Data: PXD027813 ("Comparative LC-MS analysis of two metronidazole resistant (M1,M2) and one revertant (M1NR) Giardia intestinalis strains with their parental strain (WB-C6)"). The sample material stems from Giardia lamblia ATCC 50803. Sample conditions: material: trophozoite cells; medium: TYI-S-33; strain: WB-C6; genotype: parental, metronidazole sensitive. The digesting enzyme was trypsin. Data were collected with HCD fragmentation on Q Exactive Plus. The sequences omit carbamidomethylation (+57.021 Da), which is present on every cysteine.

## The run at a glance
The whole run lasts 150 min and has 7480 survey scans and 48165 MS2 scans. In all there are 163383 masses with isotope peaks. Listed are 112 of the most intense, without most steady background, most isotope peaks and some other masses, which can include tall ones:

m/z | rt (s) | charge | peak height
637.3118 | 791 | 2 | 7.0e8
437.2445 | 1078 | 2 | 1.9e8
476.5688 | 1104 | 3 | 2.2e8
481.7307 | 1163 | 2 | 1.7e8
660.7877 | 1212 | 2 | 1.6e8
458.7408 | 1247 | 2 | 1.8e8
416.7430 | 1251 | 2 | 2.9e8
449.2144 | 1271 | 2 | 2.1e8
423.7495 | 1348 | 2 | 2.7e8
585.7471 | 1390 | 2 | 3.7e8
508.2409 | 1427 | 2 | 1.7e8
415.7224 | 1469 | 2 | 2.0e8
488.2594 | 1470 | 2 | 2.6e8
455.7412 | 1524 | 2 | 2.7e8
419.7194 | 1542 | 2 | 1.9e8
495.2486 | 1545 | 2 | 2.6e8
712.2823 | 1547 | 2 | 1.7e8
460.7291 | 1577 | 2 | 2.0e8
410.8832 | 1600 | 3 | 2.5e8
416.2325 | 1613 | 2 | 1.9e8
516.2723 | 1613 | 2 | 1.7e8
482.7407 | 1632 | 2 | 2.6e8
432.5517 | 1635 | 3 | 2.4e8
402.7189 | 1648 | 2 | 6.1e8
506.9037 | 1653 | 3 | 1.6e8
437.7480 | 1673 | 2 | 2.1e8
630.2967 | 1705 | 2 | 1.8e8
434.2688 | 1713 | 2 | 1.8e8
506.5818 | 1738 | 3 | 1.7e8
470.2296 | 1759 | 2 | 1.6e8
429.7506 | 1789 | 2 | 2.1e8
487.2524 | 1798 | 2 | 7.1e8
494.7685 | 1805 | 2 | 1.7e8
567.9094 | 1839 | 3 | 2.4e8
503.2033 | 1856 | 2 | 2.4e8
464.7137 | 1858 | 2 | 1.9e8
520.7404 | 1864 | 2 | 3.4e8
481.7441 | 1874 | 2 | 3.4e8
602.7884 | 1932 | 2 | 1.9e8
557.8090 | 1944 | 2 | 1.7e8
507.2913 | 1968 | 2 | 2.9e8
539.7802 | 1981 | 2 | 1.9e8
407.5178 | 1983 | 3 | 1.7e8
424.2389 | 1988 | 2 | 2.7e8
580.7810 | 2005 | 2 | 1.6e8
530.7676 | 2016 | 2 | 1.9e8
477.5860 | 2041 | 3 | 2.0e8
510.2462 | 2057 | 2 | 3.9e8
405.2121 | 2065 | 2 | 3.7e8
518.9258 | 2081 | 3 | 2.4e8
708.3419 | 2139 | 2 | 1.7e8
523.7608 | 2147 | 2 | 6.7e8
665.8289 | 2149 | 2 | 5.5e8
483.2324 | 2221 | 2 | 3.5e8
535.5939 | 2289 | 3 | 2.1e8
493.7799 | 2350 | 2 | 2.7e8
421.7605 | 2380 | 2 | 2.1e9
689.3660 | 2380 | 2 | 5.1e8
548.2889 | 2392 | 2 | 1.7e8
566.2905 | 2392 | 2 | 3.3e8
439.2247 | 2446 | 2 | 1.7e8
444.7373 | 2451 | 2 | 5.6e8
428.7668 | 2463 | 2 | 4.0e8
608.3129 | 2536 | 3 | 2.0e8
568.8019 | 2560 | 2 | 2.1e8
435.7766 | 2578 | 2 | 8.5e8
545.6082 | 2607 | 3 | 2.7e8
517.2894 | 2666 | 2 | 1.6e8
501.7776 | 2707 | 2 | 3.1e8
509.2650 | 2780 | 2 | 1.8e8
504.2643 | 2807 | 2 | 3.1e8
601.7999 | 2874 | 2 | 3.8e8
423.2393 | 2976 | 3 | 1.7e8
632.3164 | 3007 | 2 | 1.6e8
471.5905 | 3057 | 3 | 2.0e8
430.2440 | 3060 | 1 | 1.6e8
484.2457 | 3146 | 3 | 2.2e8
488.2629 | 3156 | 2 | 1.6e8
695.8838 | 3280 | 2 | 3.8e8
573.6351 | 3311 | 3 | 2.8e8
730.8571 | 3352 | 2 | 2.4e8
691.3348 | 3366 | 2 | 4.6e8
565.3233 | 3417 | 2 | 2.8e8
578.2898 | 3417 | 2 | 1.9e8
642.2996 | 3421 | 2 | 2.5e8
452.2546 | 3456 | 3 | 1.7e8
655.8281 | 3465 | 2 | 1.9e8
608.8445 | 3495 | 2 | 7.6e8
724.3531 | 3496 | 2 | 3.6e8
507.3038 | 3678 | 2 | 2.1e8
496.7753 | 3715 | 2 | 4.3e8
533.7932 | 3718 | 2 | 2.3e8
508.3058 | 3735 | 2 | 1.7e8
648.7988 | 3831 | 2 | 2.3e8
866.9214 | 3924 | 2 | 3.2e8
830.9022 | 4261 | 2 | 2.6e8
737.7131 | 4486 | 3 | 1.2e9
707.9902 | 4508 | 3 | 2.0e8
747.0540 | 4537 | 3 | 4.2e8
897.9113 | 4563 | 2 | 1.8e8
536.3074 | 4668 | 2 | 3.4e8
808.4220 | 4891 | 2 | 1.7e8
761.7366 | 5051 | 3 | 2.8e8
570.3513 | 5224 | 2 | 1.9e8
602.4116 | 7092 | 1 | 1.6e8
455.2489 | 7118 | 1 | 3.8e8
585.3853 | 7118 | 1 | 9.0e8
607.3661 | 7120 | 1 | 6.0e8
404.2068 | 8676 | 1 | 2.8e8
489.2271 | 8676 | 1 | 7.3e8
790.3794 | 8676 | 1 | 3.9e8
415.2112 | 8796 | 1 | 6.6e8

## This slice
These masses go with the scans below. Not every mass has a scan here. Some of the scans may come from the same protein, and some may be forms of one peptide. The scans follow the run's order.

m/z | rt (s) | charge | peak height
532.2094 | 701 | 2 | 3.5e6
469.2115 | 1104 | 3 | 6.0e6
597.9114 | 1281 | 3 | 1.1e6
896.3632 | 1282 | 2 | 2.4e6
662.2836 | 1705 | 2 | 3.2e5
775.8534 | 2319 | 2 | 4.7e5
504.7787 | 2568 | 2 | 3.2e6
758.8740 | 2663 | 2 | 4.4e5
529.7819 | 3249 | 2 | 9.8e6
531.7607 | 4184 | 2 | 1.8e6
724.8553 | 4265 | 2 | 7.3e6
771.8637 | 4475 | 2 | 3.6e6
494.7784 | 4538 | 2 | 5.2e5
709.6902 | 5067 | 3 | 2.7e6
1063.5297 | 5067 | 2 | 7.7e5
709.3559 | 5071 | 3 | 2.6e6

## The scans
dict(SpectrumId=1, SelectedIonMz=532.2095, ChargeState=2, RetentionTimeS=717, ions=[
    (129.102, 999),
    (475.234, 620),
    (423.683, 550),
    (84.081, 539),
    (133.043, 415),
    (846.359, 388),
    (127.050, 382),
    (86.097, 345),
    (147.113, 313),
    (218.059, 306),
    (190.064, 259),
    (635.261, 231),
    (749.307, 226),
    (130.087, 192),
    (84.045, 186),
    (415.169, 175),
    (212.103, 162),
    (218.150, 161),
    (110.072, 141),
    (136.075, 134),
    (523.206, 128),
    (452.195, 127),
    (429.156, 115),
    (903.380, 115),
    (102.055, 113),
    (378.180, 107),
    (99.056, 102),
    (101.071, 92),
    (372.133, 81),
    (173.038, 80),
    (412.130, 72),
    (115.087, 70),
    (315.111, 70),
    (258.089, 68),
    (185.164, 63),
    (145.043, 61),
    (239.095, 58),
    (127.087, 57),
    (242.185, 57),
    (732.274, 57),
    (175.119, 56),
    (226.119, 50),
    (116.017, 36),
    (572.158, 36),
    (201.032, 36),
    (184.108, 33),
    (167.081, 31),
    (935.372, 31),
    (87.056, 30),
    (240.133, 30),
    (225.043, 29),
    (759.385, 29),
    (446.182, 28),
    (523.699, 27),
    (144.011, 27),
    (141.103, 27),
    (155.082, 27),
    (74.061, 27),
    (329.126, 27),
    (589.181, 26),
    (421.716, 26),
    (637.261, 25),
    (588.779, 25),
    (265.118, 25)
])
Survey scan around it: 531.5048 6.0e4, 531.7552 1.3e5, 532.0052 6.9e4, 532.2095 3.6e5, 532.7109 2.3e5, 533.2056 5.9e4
Call: CGPNCPCAK [firm]
From: Uncharacterized protein (GL50803_0028477, A8B698)
Labelled peaks: 84.08 immonium K-NH3, 87.06 immonium N, 127.09 int(GP-CO), 129.10 y1-H2O, 130.09 y1-NH3, 133.04 a1, 147.11 y1, 155.08 int(GP), 184.11 int(PN-CO), 190.06 a2, 212.10 int(PN), 218.06 b2, 218.15 y2, 258.09 int(CP), 315.11 b3, 329.13 int(PCA), 372.13 int(PNC), 378.18 y3, 412.13 b4-NH3, 415.17 y7-NH3 2+, 423.68 y7 2+, 429.16 b4, 452.20 y8 2+, 475.23 y4, 523.21 precursor-H2O 2+, 523.70 precursor-NH3 2+, 572.16 b5-NH3, 589.18 b5, 635.26 y5, 732.27 y6-NH3, 749.31 y6, 846.36 y7, 903.38 y8

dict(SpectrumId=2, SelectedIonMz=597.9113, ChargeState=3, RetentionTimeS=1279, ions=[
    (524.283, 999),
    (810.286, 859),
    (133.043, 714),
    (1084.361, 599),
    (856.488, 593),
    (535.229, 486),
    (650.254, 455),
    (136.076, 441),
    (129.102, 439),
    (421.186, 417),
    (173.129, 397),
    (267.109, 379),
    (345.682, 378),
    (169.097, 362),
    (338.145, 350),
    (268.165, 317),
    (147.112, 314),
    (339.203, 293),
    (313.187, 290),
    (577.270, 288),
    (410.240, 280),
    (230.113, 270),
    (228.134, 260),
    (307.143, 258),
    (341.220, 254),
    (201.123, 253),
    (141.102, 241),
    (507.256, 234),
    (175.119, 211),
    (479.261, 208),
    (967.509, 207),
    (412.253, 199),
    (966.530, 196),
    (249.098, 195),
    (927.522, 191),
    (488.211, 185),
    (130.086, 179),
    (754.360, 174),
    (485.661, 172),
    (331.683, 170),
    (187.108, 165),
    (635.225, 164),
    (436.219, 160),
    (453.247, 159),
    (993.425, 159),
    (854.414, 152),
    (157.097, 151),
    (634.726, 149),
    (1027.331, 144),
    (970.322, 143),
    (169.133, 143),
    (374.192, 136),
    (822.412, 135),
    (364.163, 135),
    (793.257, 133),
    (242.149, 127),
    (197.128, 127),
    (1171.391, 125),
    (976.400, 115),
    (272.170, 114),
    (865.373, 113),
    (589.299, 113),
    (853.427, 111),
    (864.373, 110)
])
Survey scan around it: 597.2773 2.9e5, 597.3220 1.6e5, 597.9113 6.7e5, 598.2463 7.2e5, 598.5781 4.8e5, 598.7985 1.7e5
Call: APVAANPSGGCCDNGGCK [firm]
From: Uncharacterized protein (GL50803_0028477, A8B698)
Labelled peaks: 129.10 y1-H2O, 130.09 y1-NH3, 133.04 immonium C(cam), 141.10 a2, 147.11 y1, 169.10 b2, 169.13 int(PV-CO), 197.13 int(PV), 242.15 int(VAA), 268.17 b3, 307.14 y2, 339.20 b4, 364.16 y3, 410.24 b5, 421.19 y4, 453.25 int(PVAAN), 485.66 y8 2+, 507.26 b6-NH3, 524.28 b6, 535.23 y5, 634.73 y12 2+, 635.23 y12 2+ 13C, 650.25 y6, 793.26 y7-NH3, 810.29 y7, 822.41 b10, 970.32 y8, 1027.33 y9, 1084.36 y10, 1171.39 y11

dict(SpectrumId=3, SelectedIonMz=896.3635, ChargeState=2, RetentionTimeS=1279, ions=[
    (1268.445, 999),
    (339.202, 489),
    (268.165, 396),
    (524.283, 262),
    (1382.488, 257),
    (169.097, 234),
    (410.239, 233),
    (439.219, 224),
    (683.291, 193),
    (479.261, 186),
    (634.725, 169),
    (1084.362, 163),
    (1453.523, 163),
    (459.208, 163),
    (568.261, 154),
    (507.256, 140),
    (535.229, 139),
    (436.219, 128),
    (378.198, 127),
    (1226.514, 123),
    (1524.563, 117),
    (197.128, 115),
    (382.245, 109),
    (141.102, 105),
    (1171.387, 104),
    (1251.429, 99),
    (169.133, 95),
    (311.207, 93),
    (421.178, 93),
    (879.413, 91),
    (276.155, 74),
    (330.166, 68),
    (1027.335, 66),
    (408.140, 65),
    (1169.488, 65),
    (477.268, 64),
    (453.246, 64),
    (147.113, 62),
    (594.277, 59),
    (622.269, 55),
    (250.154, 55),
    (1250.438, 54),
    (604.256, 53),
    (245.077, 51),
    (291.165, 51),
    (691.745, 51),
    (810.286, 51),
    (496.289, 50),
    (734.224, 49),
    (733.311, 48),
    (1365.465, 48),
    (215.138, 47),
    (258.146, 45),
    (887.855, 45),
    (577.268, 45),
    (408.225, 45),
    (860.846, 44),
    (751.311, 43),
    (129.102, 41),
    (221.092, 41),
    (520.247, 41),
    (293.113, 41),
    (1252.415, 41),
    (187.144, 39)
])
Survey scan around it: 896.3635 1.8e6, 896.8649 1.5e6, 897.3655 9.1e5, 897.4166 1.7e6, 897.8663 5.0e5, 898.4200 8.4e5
The same neutral mass as scan 2, at another charge and at about the same time. Shared peaks include that scan's b6, y1, y5, y7, y9, y10, y11 and y12 2+.
Call: APVAANPSGGCCDNGGCK [firm]
From: Uncharacterized protein (GL50803_0028477, A8B698)
Labelled peaks: 129.10 y1-H2O, 141.10 a2, 147.11 y1, 169.10 b2, 169.13 int(PV-CO), 197.13 int(PV), 250.15 b3-H2O, 268.17 b3, 311.21 a4, 339.20 b4, 382.25 a5, 410.24 b5, 453.25 int(PVAAN), 496.29 a6, 507.26 b6-NH3, 524.28 b6, 535.23 y5, 634.73 y12 2+, 691.75 y13 2+, 810.29 y7, 860.85 y17 2+, 887.86 precursor-NH3 2+, 1027.34 y9, 1084.36 y10, 1171.39 y11, 1250.44 y12-H2O, 1268.45 y12, 1365.47 y13-NH3, 1382.49 y13, 1453.52 y14, 1524.56 y15

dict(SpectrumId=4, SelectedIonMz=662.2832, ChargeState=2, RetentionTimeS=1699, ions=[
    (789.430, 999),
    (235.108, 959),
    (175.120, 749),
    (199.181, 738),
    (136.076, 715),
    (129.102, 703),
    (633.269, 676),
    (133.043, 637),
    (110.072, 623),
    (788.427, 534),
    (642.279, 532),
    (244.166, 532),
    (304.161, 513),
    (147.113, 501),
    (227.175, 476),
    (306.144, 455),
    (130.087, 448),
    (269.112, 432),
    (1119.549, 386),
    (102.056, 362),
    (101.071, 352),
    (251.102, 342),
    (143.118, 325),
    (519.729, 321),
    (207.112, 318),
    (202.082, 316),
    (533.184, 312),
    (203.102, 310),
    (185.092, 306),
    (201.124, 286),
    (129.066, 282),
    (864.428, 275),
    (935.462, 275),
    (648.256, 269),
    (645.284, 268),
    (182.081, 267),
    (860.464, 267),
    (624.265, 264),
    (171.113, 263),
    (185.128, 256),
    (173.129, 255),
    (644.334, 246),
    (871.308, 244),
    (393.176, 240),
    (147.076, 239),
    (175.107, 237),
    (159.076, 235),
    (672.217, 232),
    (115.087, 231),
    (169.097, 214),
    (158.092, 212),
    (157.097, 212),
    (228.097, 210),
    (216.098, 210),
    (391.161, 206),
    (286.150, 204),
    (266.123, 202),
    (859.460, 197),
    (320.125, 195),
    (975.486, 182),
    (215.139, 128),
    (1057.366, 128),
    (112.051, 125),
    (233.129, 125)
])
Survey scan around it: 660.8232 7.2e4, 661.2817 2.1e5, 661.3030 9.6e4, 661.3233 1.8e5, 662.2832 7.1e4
Call: unidentified

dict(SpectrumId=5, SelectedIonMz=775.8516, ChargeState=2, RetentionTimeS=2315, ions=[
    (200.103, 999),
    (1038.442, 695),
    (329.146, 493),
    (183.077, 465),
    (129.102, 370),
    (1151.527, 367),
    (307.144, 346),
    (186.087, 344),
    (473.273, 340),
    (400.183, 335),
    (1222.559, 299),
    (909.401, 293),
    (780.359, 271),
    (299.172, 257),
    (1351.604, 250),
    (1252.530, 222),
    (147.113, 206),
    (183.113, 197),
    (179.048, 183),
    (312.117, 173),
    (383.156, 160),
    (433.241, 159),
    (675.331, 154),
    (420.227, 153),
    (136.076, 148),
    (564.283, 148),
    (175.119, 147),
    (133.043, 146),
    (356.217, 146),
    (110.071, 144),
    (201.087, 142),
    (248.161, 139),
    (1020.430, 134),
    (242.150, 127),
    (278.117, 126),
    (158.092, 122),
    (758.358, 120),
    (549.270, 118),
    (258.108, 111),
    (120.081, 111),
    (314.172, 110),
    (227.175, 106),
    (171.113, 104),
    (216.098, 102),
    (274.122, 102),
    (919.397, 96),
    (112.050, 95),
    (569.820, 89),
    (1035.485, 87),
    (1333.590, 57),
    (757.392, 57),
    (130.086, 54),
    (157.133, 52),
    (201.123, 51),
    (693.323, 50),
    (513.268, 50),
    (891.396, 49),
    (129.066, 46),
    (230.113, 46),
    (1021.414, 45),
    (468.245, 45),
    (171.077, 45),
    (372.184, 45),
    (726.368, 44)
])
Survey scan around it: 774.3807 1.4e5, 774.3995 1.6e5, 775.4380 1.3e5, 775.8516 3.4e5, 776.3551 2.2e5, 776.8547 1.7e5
Call: NAIGCSCISDPQTK [good]
From: Tenascin-like protein (GL50803_0014360, A8BJ09)
Labelled peaks: 129.10 y1-H2O, 130.09 y1-NH3, 133.04 immonium C(cam), 147.11 y1, 158.09 a2, 186.09 b2, 248.16 y2, 299.17 b3, 473.27 y4, 675.33 y6, 1035.49 y9, 1252.53 y11

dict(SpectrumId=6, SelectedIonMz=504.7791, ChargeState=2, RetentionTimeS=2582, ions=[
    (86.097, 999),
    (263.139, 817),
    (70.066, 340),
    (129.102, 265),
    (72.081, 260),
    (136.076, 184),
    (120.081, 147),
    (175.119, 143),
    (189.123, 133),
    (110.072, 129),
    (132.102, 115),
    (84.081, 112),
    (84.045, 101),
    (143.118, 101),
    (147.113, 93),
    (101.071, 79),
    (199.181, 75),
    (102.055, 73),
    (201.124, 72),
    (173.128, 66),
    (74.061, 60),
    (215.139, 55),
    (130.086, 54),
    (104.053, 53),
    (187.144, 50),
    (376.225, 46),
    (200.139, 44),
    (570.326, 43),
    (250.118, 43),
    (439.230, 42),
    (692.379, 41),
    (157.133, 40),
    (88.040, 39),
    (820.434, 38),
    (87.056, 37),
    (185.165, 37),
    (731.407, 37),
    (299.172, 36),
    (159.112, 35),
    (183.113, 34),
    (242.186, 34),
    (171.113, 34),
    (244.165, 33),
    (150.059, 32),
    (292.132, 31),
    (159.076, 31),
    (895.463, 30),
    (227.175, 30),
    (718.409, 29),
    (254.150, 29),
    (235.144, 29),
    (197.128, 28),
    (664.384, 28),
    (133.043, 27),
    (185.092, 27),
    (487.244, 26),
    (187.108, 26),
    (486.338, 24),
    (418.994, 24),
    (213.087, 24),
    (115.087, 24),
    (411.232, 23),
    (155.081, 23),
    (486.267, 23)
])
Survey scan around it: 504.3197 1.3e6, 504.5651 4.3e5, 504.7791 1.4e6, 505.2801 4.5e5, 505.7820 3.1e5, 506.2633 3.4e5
Call: ISTHPGVQGL [fair]
From: Dynein light chain roadblock (GL50803_0015124, A8BDA9), if the peptide is right
Labelled peaks: 70.07 immonium P, 72.08 immonium V, 74.06 immonium T, 84.05 immonium Q-NH3, 86.10 immonium L/I, 101.07 immonium Q, 110.07 immonium H, 132.10 y1, 155.08 int(PG), 171.11 y2-H2O, 173.13 a2, 183.11 b2-H2O, 189.12 y2, 201.12 b2, 254.15 int(PGV), 299.17 y3-H2O, 439.23 b4, 570.33 y6, 692.38 b7, 820.43 b8, 895.46 y9

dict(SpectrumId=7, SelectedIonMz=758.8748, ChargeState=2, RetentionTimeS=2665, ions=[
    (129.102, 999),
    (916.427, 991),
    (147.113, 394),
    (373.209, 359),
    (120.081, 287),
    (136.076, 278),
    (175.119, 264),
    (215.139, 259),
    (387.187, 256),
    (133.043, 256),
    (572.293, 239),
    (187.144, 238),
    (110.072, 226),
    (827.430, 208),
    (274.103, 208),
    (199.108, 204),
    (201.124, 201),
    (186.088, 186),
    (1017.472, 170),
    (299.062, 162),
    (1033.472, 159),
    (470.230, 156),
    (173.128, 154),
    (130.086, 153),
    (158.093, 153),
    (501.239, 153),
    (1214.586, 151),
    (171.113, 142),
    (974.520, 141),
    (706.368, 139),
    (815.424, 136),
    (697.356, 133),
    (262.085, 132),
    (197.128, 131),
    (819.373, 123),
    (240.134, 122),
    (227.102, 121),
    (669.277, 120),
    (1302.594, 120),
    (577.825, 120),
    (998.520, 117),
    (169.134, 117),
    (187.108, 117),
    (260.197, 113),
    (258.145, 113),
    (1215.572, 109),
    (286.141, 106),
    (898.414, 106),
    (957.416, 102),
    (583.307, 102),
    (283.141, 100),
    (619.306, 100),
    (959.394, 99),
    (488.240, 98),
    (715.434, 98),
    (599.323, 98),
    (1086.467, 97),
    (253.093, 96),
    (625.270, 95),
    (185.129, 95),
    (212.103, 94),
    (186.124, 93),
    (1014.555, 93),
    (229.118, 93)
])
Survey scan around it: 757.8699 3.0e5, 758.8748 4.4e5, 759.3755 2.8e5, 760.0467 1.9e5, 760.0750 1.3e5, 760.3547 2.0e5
Call: ITGDLTPPEETDTK [good]
From: Uncharacterized protein (GL50803_0028962, A8BQV6)
Labelled peaks: 129.10 y1-H2O, 130.09 y1-NH3, 147.11 y1, 187.14 a2, 197.13 b2-H2O, 215.14 b2, 274.10 int(TGD), 286.14 int(GDL), 387.19 b4, 583.31 b6-H2O, 669.28 int(PPEETD), 819.37 y7, 898.41 y8-H2O, 916.43 y8, 1017.47 y9, 1302.59 y12

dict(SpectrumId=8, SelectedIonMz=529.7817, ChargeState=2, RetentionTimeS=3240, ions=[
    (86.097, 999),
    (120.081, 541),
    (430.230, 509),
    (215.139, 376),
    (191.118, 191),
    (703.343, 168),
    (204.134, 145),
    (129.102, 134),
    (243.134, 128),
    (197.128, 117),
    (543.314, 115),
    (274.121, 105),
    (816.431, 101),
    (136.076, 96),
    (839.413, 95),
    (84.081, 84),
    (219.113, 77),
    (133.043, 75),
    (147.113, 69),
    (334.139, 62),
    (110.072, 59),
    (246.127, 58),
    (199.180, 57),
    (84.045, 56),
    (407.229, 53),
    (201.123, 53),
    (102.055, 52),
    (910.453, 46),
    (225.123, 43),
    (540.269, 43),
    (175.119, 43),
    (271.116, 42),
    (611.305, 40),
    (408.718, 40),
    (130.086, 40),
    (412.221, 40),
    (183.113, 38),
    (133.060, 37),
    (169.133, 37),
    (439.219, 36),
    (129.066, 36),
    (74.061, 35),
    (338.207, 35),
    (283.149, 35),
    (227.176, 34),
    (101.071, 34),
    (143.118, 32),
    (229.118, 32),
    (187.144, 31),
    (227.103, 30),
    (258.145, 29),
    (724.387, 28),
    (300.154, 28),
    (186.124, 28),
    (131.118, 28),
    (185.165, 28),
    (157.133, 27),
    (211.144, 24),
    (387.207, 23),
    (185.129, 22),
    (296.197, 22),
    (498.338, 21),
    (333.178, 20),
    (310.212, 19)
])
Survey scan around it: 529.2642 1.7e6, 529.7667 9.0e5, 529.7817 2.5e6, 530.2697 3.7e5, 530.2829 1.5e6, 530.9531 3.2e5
Call: EIICIPEGK [firm]
From: Dynein light chain roadblock (GL50803_0015124, A8BDA9)
Labelled peaks: 84.05 immonium E-H2O, 84.08 immonium K-NH3, 86.10 immonium L/I, 102.06 a1, 129.10 y1-H2O, 130.09 y1-NH3, 133.04 immonium C(cam), 147.11 y1, 186.12 y2-H2O, 199.18 int(II-CO), 204.13 y2, 211.14 int(IP), 215.14 a2, 225.12 b2-H2O, 227.10 int(PE), 227.18 int(II), 243.13 b2, 246.13 int(IC-CO), 274.12 int(IC), 333.18 y3, 338.21 b3-H2O, 387.21 int(IIC), 408.72 y7 2+, 412.22 y4-H2O, 430.23 y4, 543.31 y5, 703.34 y6, 816.43 y7
Likely also present: FADLATYEK/2 at m/z 529.26, with 219.11 b2, 334.14 b3, 439.22 y3, 540.27 y4, 611.31 y5, 724.39 y6, 839.41 y7, 910.45 y8

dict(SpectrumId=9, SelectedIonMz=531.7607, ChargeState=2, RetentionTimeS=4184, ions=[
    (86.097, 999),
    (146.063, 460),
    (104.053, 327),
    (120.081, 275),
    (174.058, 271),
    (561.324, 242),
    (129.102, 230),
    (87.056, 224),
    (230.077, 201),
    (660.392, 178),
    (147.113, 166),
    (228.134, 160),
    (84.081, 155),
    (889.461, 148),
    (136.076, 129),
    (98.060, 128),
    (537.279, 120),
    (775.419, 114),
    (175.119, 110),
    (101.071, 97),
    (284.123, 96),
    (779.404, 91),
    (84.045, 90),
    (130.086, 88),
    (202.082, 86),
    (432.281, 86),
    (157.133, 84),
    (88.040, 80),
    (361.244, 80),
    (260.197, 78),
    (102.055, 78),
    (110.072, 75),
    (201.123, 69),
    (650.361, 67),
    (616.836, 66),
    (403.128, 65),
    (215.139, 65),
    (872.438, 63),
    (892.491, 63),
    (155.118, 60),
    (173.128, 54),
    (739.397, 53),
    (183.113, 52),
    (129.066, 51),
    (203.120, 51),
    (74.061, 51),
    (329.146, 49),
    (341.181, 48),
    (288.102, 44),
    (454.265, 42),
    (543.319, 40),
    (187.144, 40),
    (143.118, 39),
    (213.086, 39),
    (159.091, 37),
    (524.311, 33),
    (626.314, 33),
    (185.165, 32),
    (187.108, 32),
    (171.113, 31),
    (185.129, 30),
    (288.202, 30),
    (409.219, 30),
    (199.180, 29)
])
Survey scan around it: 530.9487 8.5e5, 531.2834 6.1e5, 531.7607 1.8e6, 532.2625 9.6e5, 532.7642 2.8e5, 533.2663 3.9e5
Call: (ac)-MNDVEATIK [firm]
From: Dynein light chain roadblock (GL50803_0015124, A8BDA9)
Labelled peaks: 74.06 immonium T, 84.05 immonium E-H2O, 84.08 immonium K-NH3, 86.10 immonium L/I, 87.06 immonium N, 88.04 immonium D, 102.06 immonium E, 104.05 immonium M, 129.10 y1-H2O, 130.09 y1-NH3, 146.06 a1, 147.11 y1, 174.06 b1, 187.14 int(TI-CO), 202.08 int(ND-CO), 215.14 int(TI), 230.08 int(ND), 260.20 y2, 288.10 b2, 329.15 int(NDV), 361.24 y3, 403.13 b3, 432.28 y4, 561.32 y5, 660.39 y6, 775.42 y7, 872.44 y8-NH3, 889.46 y8
Likely also present: GAVMPDKIEIGAFSR/3 at m/z 530.95, with 129.07 b2, 175.12 y1, 228.13 b3, 409.22 y3, 537.28 y5, 650.36 y6, 779.40 y7, 892.49 y8

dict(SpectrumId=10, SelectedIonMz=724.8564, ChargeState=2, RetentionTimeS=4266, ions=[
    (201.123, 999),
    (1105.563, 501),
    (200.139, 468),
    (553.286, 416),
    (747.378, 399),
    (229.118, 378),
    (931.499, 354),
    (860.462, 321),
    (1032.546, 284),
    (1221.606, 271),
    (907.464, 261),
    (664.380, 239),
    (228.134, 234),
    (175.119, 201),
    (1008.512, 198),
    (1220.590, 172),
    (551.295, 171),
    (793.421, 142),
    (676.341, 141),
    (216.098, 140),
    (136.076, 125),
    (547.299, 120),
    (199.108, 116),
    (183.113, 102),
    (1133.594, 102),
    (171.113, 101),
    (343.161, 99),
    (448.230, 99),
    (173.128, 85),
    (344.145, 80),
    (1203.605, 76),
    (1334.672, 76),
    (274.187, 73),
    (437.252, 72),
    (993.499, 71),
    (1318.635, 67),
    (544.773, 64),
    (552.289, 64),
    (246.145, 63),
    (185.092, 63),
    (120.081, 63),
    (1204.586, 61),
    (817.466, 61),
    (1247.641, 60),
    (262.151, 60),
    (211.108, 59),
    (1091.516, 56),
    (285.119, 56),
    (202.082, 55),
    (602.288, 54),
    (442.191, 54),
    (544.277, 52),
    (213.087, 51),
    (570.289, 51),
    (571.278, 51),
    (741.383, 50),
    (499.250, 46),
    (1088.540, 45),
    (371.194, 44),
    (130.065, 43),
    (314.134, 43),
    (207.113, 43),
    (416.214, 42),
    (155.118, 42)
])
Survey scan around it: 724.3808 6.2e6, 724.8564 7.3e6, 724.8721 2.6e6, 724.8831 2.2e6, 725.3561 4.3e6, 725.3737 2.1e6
Call: DIDPTNELNYVR [firm]
From: Dynein light chain roadblock (GL50803_0015124, A8BDA9)
Labelled peaks: 136.08 immonium Y, 171.11 int(PT-CO), 175.12 y1, 185.09 int(DP-CO), 199.11 int(PT), 200.14 int(LN-CO), 201.12 a2, 211.11 b2-H2O, 213.09 int(DP), 216.10 int(TN), 228.13 int(LN), 229.12 b2, 274.19 y2, 314.13 int(DPT), 344.15 b3, 437.25 y3, 442.19 int(PTNE), 544.28 y9-H2O 2+, 544.77 y9-NH3 2+, 551.30 y4, 553.29 y9 2+, 602.29 y10-NH3 2+, 664.38 y5, 793.42 y6, 907.46 y7, 1008.51 y8, 1088.54 y9-NH3, 1105.56 y9, 1220.59 y10

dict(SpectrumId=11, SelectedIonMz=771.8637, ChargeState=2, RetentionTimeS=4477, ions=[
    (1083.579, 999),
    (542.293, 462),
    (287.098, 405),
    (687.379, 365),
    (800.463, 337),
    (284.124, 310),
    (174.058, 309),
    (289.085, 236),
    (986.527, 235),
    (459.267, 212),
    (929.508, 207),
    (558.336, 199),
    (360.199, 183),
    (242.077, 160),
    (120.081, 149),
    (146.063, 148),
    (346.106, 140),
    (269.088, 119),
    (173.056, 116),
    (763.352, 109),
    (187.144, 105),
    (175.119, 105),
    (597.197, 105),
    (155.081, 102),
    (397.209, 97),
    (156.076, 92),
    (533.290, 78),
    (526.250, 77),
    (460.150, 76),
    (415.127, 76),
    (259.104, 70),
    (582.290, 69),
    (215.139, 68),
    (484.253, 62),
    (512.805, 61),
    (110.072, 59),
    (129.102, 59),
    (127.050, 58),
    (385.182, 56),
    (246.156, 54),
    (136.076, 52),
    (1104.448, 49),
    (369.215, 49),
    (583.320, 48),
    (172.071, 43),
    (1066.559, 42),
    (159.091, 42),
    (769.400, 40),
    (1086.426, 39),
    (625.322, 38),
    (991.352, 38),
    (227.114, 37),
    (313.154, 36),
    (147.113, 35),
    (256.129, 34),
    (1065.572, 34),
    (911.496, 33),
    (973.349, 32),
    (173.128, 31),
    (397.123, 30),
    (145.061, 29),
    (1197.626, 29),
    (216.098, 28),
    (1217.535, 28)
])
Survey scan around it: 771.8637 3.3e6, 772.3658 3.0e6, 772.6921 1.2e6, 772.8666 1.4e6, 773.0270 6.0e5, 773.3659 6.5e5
Call: (ac)-MDGNPGEIEVVNAR [firm]
From: Uncharacterized protein (GL50803_0016522, A0A644F787)
Labelled peaks: 145.06 int(DG-CO), 146.06 a1, 155.08 int(PG), 172.07 int(GN), 173.06 int(DG), 174.06 b1, 175.12 y1, 246.16 y2, 284.12 int(PGE), 287.10 int(DGN), 289.09 b2, 346.11 b3, 360.20 y3, 397.21 int(PGEI), 459.27 y4, 460.15 b4, 526.25 int(PGEIE), 533.29 y10-H2O 2+, 542.29 y10 2+, 558.34 y5, 597.20 b6-NH3, 625.32 int(PGEIEV), 687.38 y6, 763.35 precursor-NH3 2+, 800.46 y7, 911.50 y8-H2O, 929.51 y8, 986.53 y9, 1065.57 y10-H2O, 1066.56 y10-NH3, 1083.58 y10, 1197.63 y11

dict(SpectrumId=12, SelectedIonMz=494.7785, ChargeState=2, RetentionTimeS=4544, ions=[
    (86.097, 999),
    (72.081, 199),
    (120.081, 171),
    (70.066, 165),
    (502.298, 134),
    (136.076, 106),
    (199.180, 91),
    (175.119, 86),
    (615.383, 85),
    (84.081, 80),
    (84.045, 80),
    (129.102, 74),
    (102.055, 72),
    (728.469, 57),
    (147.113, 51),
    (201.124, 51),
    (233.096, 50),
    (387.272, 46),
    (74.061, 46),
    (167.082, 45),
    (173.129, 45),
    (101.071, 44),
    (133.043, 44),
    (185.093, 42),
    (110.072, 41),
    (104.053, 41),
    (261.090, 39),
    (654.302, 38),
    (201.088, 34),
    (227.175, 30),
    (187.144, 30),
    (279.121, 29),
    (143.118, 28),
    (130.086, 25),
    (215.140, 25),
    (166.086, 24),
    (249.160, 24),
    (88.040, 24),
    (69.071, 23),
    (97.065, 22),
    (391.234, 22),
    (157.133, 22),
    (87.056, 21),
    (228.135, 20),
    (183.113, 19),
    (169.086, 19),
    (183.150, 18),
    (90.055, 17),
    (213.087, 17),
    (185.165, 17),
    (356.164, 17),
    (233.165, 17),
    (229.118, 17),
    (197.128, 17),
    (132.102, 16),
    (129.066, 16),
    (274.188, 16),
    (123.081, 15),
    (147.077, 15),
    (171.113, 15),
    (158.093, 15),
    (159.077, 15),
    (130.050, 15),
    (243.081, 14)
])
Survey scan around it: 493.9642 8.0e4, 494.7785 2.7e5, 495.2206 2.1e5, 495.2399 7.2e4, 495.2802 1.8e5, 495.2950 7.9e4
Call: EMLIDIVR [firm]
From: Uncharacterized protein (GL50803_0028962, A8BQV6)
Labelled peaks: 72.08 immonium V, 84.05 immonium E-H2O, 86.10 immonium L/I, 88.04 immonium D, 102.06 a1, 104.05 immonium M, 158.09 y1-NH3, 175.12 y1, 199.18 int(LI-CO), 201.12 int(ID-CO), 227.18 int(LI), 229.12 int(ID), 233.10 a2, 243.08 b2-H2O, 261.09 b2, 274.19 y2, 356.16 b3-H2O, 387.27 y3, 502.30 y4, 615.38 y5, 728.47 y6

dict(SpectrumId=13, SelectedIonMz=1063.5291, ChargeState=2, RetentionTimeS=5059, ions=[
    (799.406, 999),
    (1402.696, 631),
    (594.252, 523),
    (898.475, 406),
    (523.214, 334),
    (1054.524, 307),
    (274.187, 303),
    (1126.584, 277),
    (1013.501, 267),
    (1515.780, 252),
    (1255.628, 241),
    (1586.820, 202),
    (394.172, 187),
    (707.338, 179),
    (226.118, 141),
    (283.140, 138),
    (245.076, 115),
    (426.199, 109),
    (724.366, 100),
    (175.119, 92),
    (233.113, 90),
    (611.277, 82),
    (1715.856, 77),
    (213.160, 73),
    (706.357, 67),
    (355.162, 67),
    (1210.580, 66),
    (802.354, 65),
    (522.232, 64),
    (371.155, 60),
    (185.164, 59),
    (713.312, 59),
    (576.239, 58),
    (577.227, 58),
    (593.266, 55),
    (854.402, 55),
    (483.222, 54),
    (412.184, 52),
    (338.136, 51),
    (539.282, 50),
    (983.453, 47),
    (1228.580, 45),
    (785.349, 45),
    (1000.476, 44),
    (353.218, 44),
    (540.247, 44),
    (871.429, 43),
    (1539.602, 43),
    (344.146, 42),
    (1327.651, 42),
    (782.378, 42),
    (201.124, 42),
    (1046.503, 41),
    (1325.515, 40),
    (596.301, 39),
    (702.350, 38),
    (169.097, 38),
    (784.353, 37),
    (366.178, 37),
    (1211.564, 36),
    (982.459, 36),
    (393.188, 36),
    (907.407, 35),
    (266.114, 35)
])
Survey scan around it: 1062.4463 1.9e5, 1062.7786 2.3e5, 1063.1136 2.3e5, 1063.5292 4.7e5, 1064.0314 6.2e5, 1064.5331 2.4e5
Call: QGPQEAIFELDVPANQDVR [firm]
From: Uncharacterized protein (GL50803_0016522, A0A644F787)
Labelled peaks: 169.10 int(PA), 175.12 y1, 226.12 int(PQ), 266.11 b3-NH3, 274.19 y2, 283.14 b3, 355.16 int(PQE), 393.19 b4-H2O, 394.17 b4-NH3, 412.18 int(GPQE), 426.20 int(PQEA), 522.23 b5-H2O, 523.21 b5-NH3, 539.28 int(PQEAI), 540.25 b5, 593.27 b6-H2O, 594.25 b6-NH3, 611.28 b6, 702.35 y6, 706.36 b7-H2O, 707.34 b7-NH3, 724.37 b7, 782.38 y7-NH3, 799.41 y7, 854.40 b8-NH3, 871.43 b8, 898.48 y8, 982.46 b9-H2O, 983.45 b9-NH3, 1000.48 b9, 1013.50 y9, 1054.52 precursor-H2O 2+, 1126.58 y10, 1210.58 b11-H2O, 1211.56 b11-NH3, 1228.58 b11, 1255.63 y11, 1327.65 b12, 1402.70 y12, 1515.78 y13, 1586.82 y14, 1715.86 y15

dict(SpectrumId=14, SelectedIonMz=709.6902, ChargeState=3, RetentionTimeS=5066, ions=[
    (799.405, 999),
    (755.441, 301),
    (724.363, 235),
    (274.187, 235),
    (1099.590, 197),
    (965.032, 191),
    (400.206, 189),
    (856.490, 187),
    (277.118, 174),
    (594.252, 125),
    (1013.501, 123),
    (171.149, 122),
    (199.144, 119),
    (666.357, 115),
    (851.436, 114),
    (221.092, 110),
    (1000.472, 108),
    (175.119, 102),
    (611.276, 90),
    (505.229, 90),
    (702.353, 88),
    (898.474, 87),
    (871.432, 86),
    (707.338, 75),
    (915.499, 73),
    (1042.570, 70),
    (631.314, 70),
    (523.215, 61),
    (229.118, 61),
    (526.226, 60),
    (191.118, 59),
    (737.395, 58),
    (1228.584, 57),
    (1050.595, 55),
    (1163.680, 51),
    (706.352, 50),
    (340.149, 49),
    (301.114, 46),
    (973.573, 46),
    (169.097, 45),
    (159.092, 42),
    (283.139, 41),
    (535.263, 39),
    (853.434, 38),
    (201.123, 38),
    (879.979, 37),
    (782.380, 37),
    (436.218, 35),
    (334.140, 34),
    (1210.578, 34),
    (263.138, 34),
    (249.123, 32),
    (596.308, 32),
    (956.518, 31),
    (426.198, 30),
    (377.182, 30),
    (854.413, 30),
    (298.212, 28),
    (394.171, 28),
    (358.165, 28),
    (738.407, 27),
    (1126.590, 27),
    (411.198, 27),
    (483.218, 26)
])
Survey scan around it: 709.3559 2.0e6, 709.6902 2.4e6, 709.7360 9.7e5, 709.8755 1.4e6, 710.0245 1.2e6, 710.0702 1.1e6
Call: QGPQEAIFELDVPANQDVR selected as M+1 [firm]
From: Uncharacterized protein (GL50803_0016522, A0A644F787)
Labelled peaks: 169.10 int(PA), 175.12 y1, 201.12 int(LD-CO), 229.12 int(LD), 249.12 int(FE-CO), 274.19 y2, 277.12 int(FE), 283.14 b3, 394.17 b4-NH3, 400.21 y7 2+, 411.20 b4, 426.20 int(PQEA), 505.23 int(FELD), 523.22 b5-NH3, 526.23 int(PANQD), 594.25 b6-NH3, 611.28 b6, 631.31 y5, 702.35 y6, 706.35 b7-H2O, 707.34 b7-NH3, 724.36 b7, 782.38 y7-NH3, 799.41 y7, 871.43 b8, 898.47 y8, 1000.47 b9, 1013.50 y9, 1126.59 y10, 1210.58 b11-H2O, 1228.58 b11

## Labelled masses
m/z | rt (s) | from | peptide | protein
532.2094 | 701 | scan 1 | CGPNCPCAK | Uncharacterized protein (A8B698)
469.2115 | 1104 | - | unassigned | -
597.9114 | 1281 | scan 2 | APVAANPSGGCCDNGGCK | Uncharacterized protein (A8B698)
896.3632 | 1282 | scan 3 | APVAANPSGGCCDNGGCK | Uncharacterized protein (A8B698)
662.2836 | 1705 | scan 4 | unassigned | -
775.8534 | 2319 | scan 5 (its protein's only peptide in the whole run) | NAIGCSCISDPQTK | Tenascin-like protein (A8BJ09) (rests on one peptide)
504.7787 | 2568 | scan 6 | ISTHPGVQGL (uncertain) | Dynein light chain roadblock (A8BDA9), if the peptide is right
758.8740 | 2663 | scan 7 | ITGDLTPPEETDTK | Uncharacterized protein (A8BQV6)
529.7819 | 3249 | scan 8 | EIICIPEGK | Dynein light chain roadblock (A8BDA9)
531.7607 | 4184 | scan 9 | (ac)-MNDVEATIK | Dynein light chain roadblock (A8BDA9)
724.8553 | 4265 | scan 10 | DIDPTNELNYVR | Dynein light chain roadblock (A8BDA9)
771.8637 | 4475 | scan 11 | (ac)-MDGNPGEIEVVNAR | Uncharacterized protein (A0A644F787)
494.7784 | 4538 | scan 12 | EMLIDIVR | Uncharacterized protein (A8BQV6)
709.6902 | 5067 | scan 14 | QGPQEAIFELDVPANQDVR selected as M+1 | Uncharacterized protein (A0A644F787)
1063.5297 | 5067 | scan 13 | QGPQEAIFELDVPANQDVR | Uncharacterized protein (A0A644F787)
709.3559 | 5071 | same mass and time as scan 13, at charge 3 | QGPQEAIFELDVPANQDVR | Uncharacterized protein (A0A644F787)

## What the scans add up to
- Scans 1, 2 and 3: 2 peptides of Uncharacterized protein (GL50803_0028477, A8B698). These scans cover residues 17-34 and 52-60 of its 62 residues.
- Scans 7 and 12: 2 peptides of Uncharacterized protein (GL50803_0028962, A8BQV6). These scans cover residues 134-147 and 202-209 of its 307 residues.
- Scans 8, 9 and 10: 3 peptides of Dynein light chain roadblock (GL50803_0015124, A8BDA9). These scans cover residues 1-9, 59-70 and 77-85 of its 100 residues. Scan 6 may belong here too.
- Scans 11, 13 and 14: 2 peptides of Uncharacterized protein (GL50803_0016522, A0A644F787). These scans cover residues 1-14 and 77-95 of its 103 residues.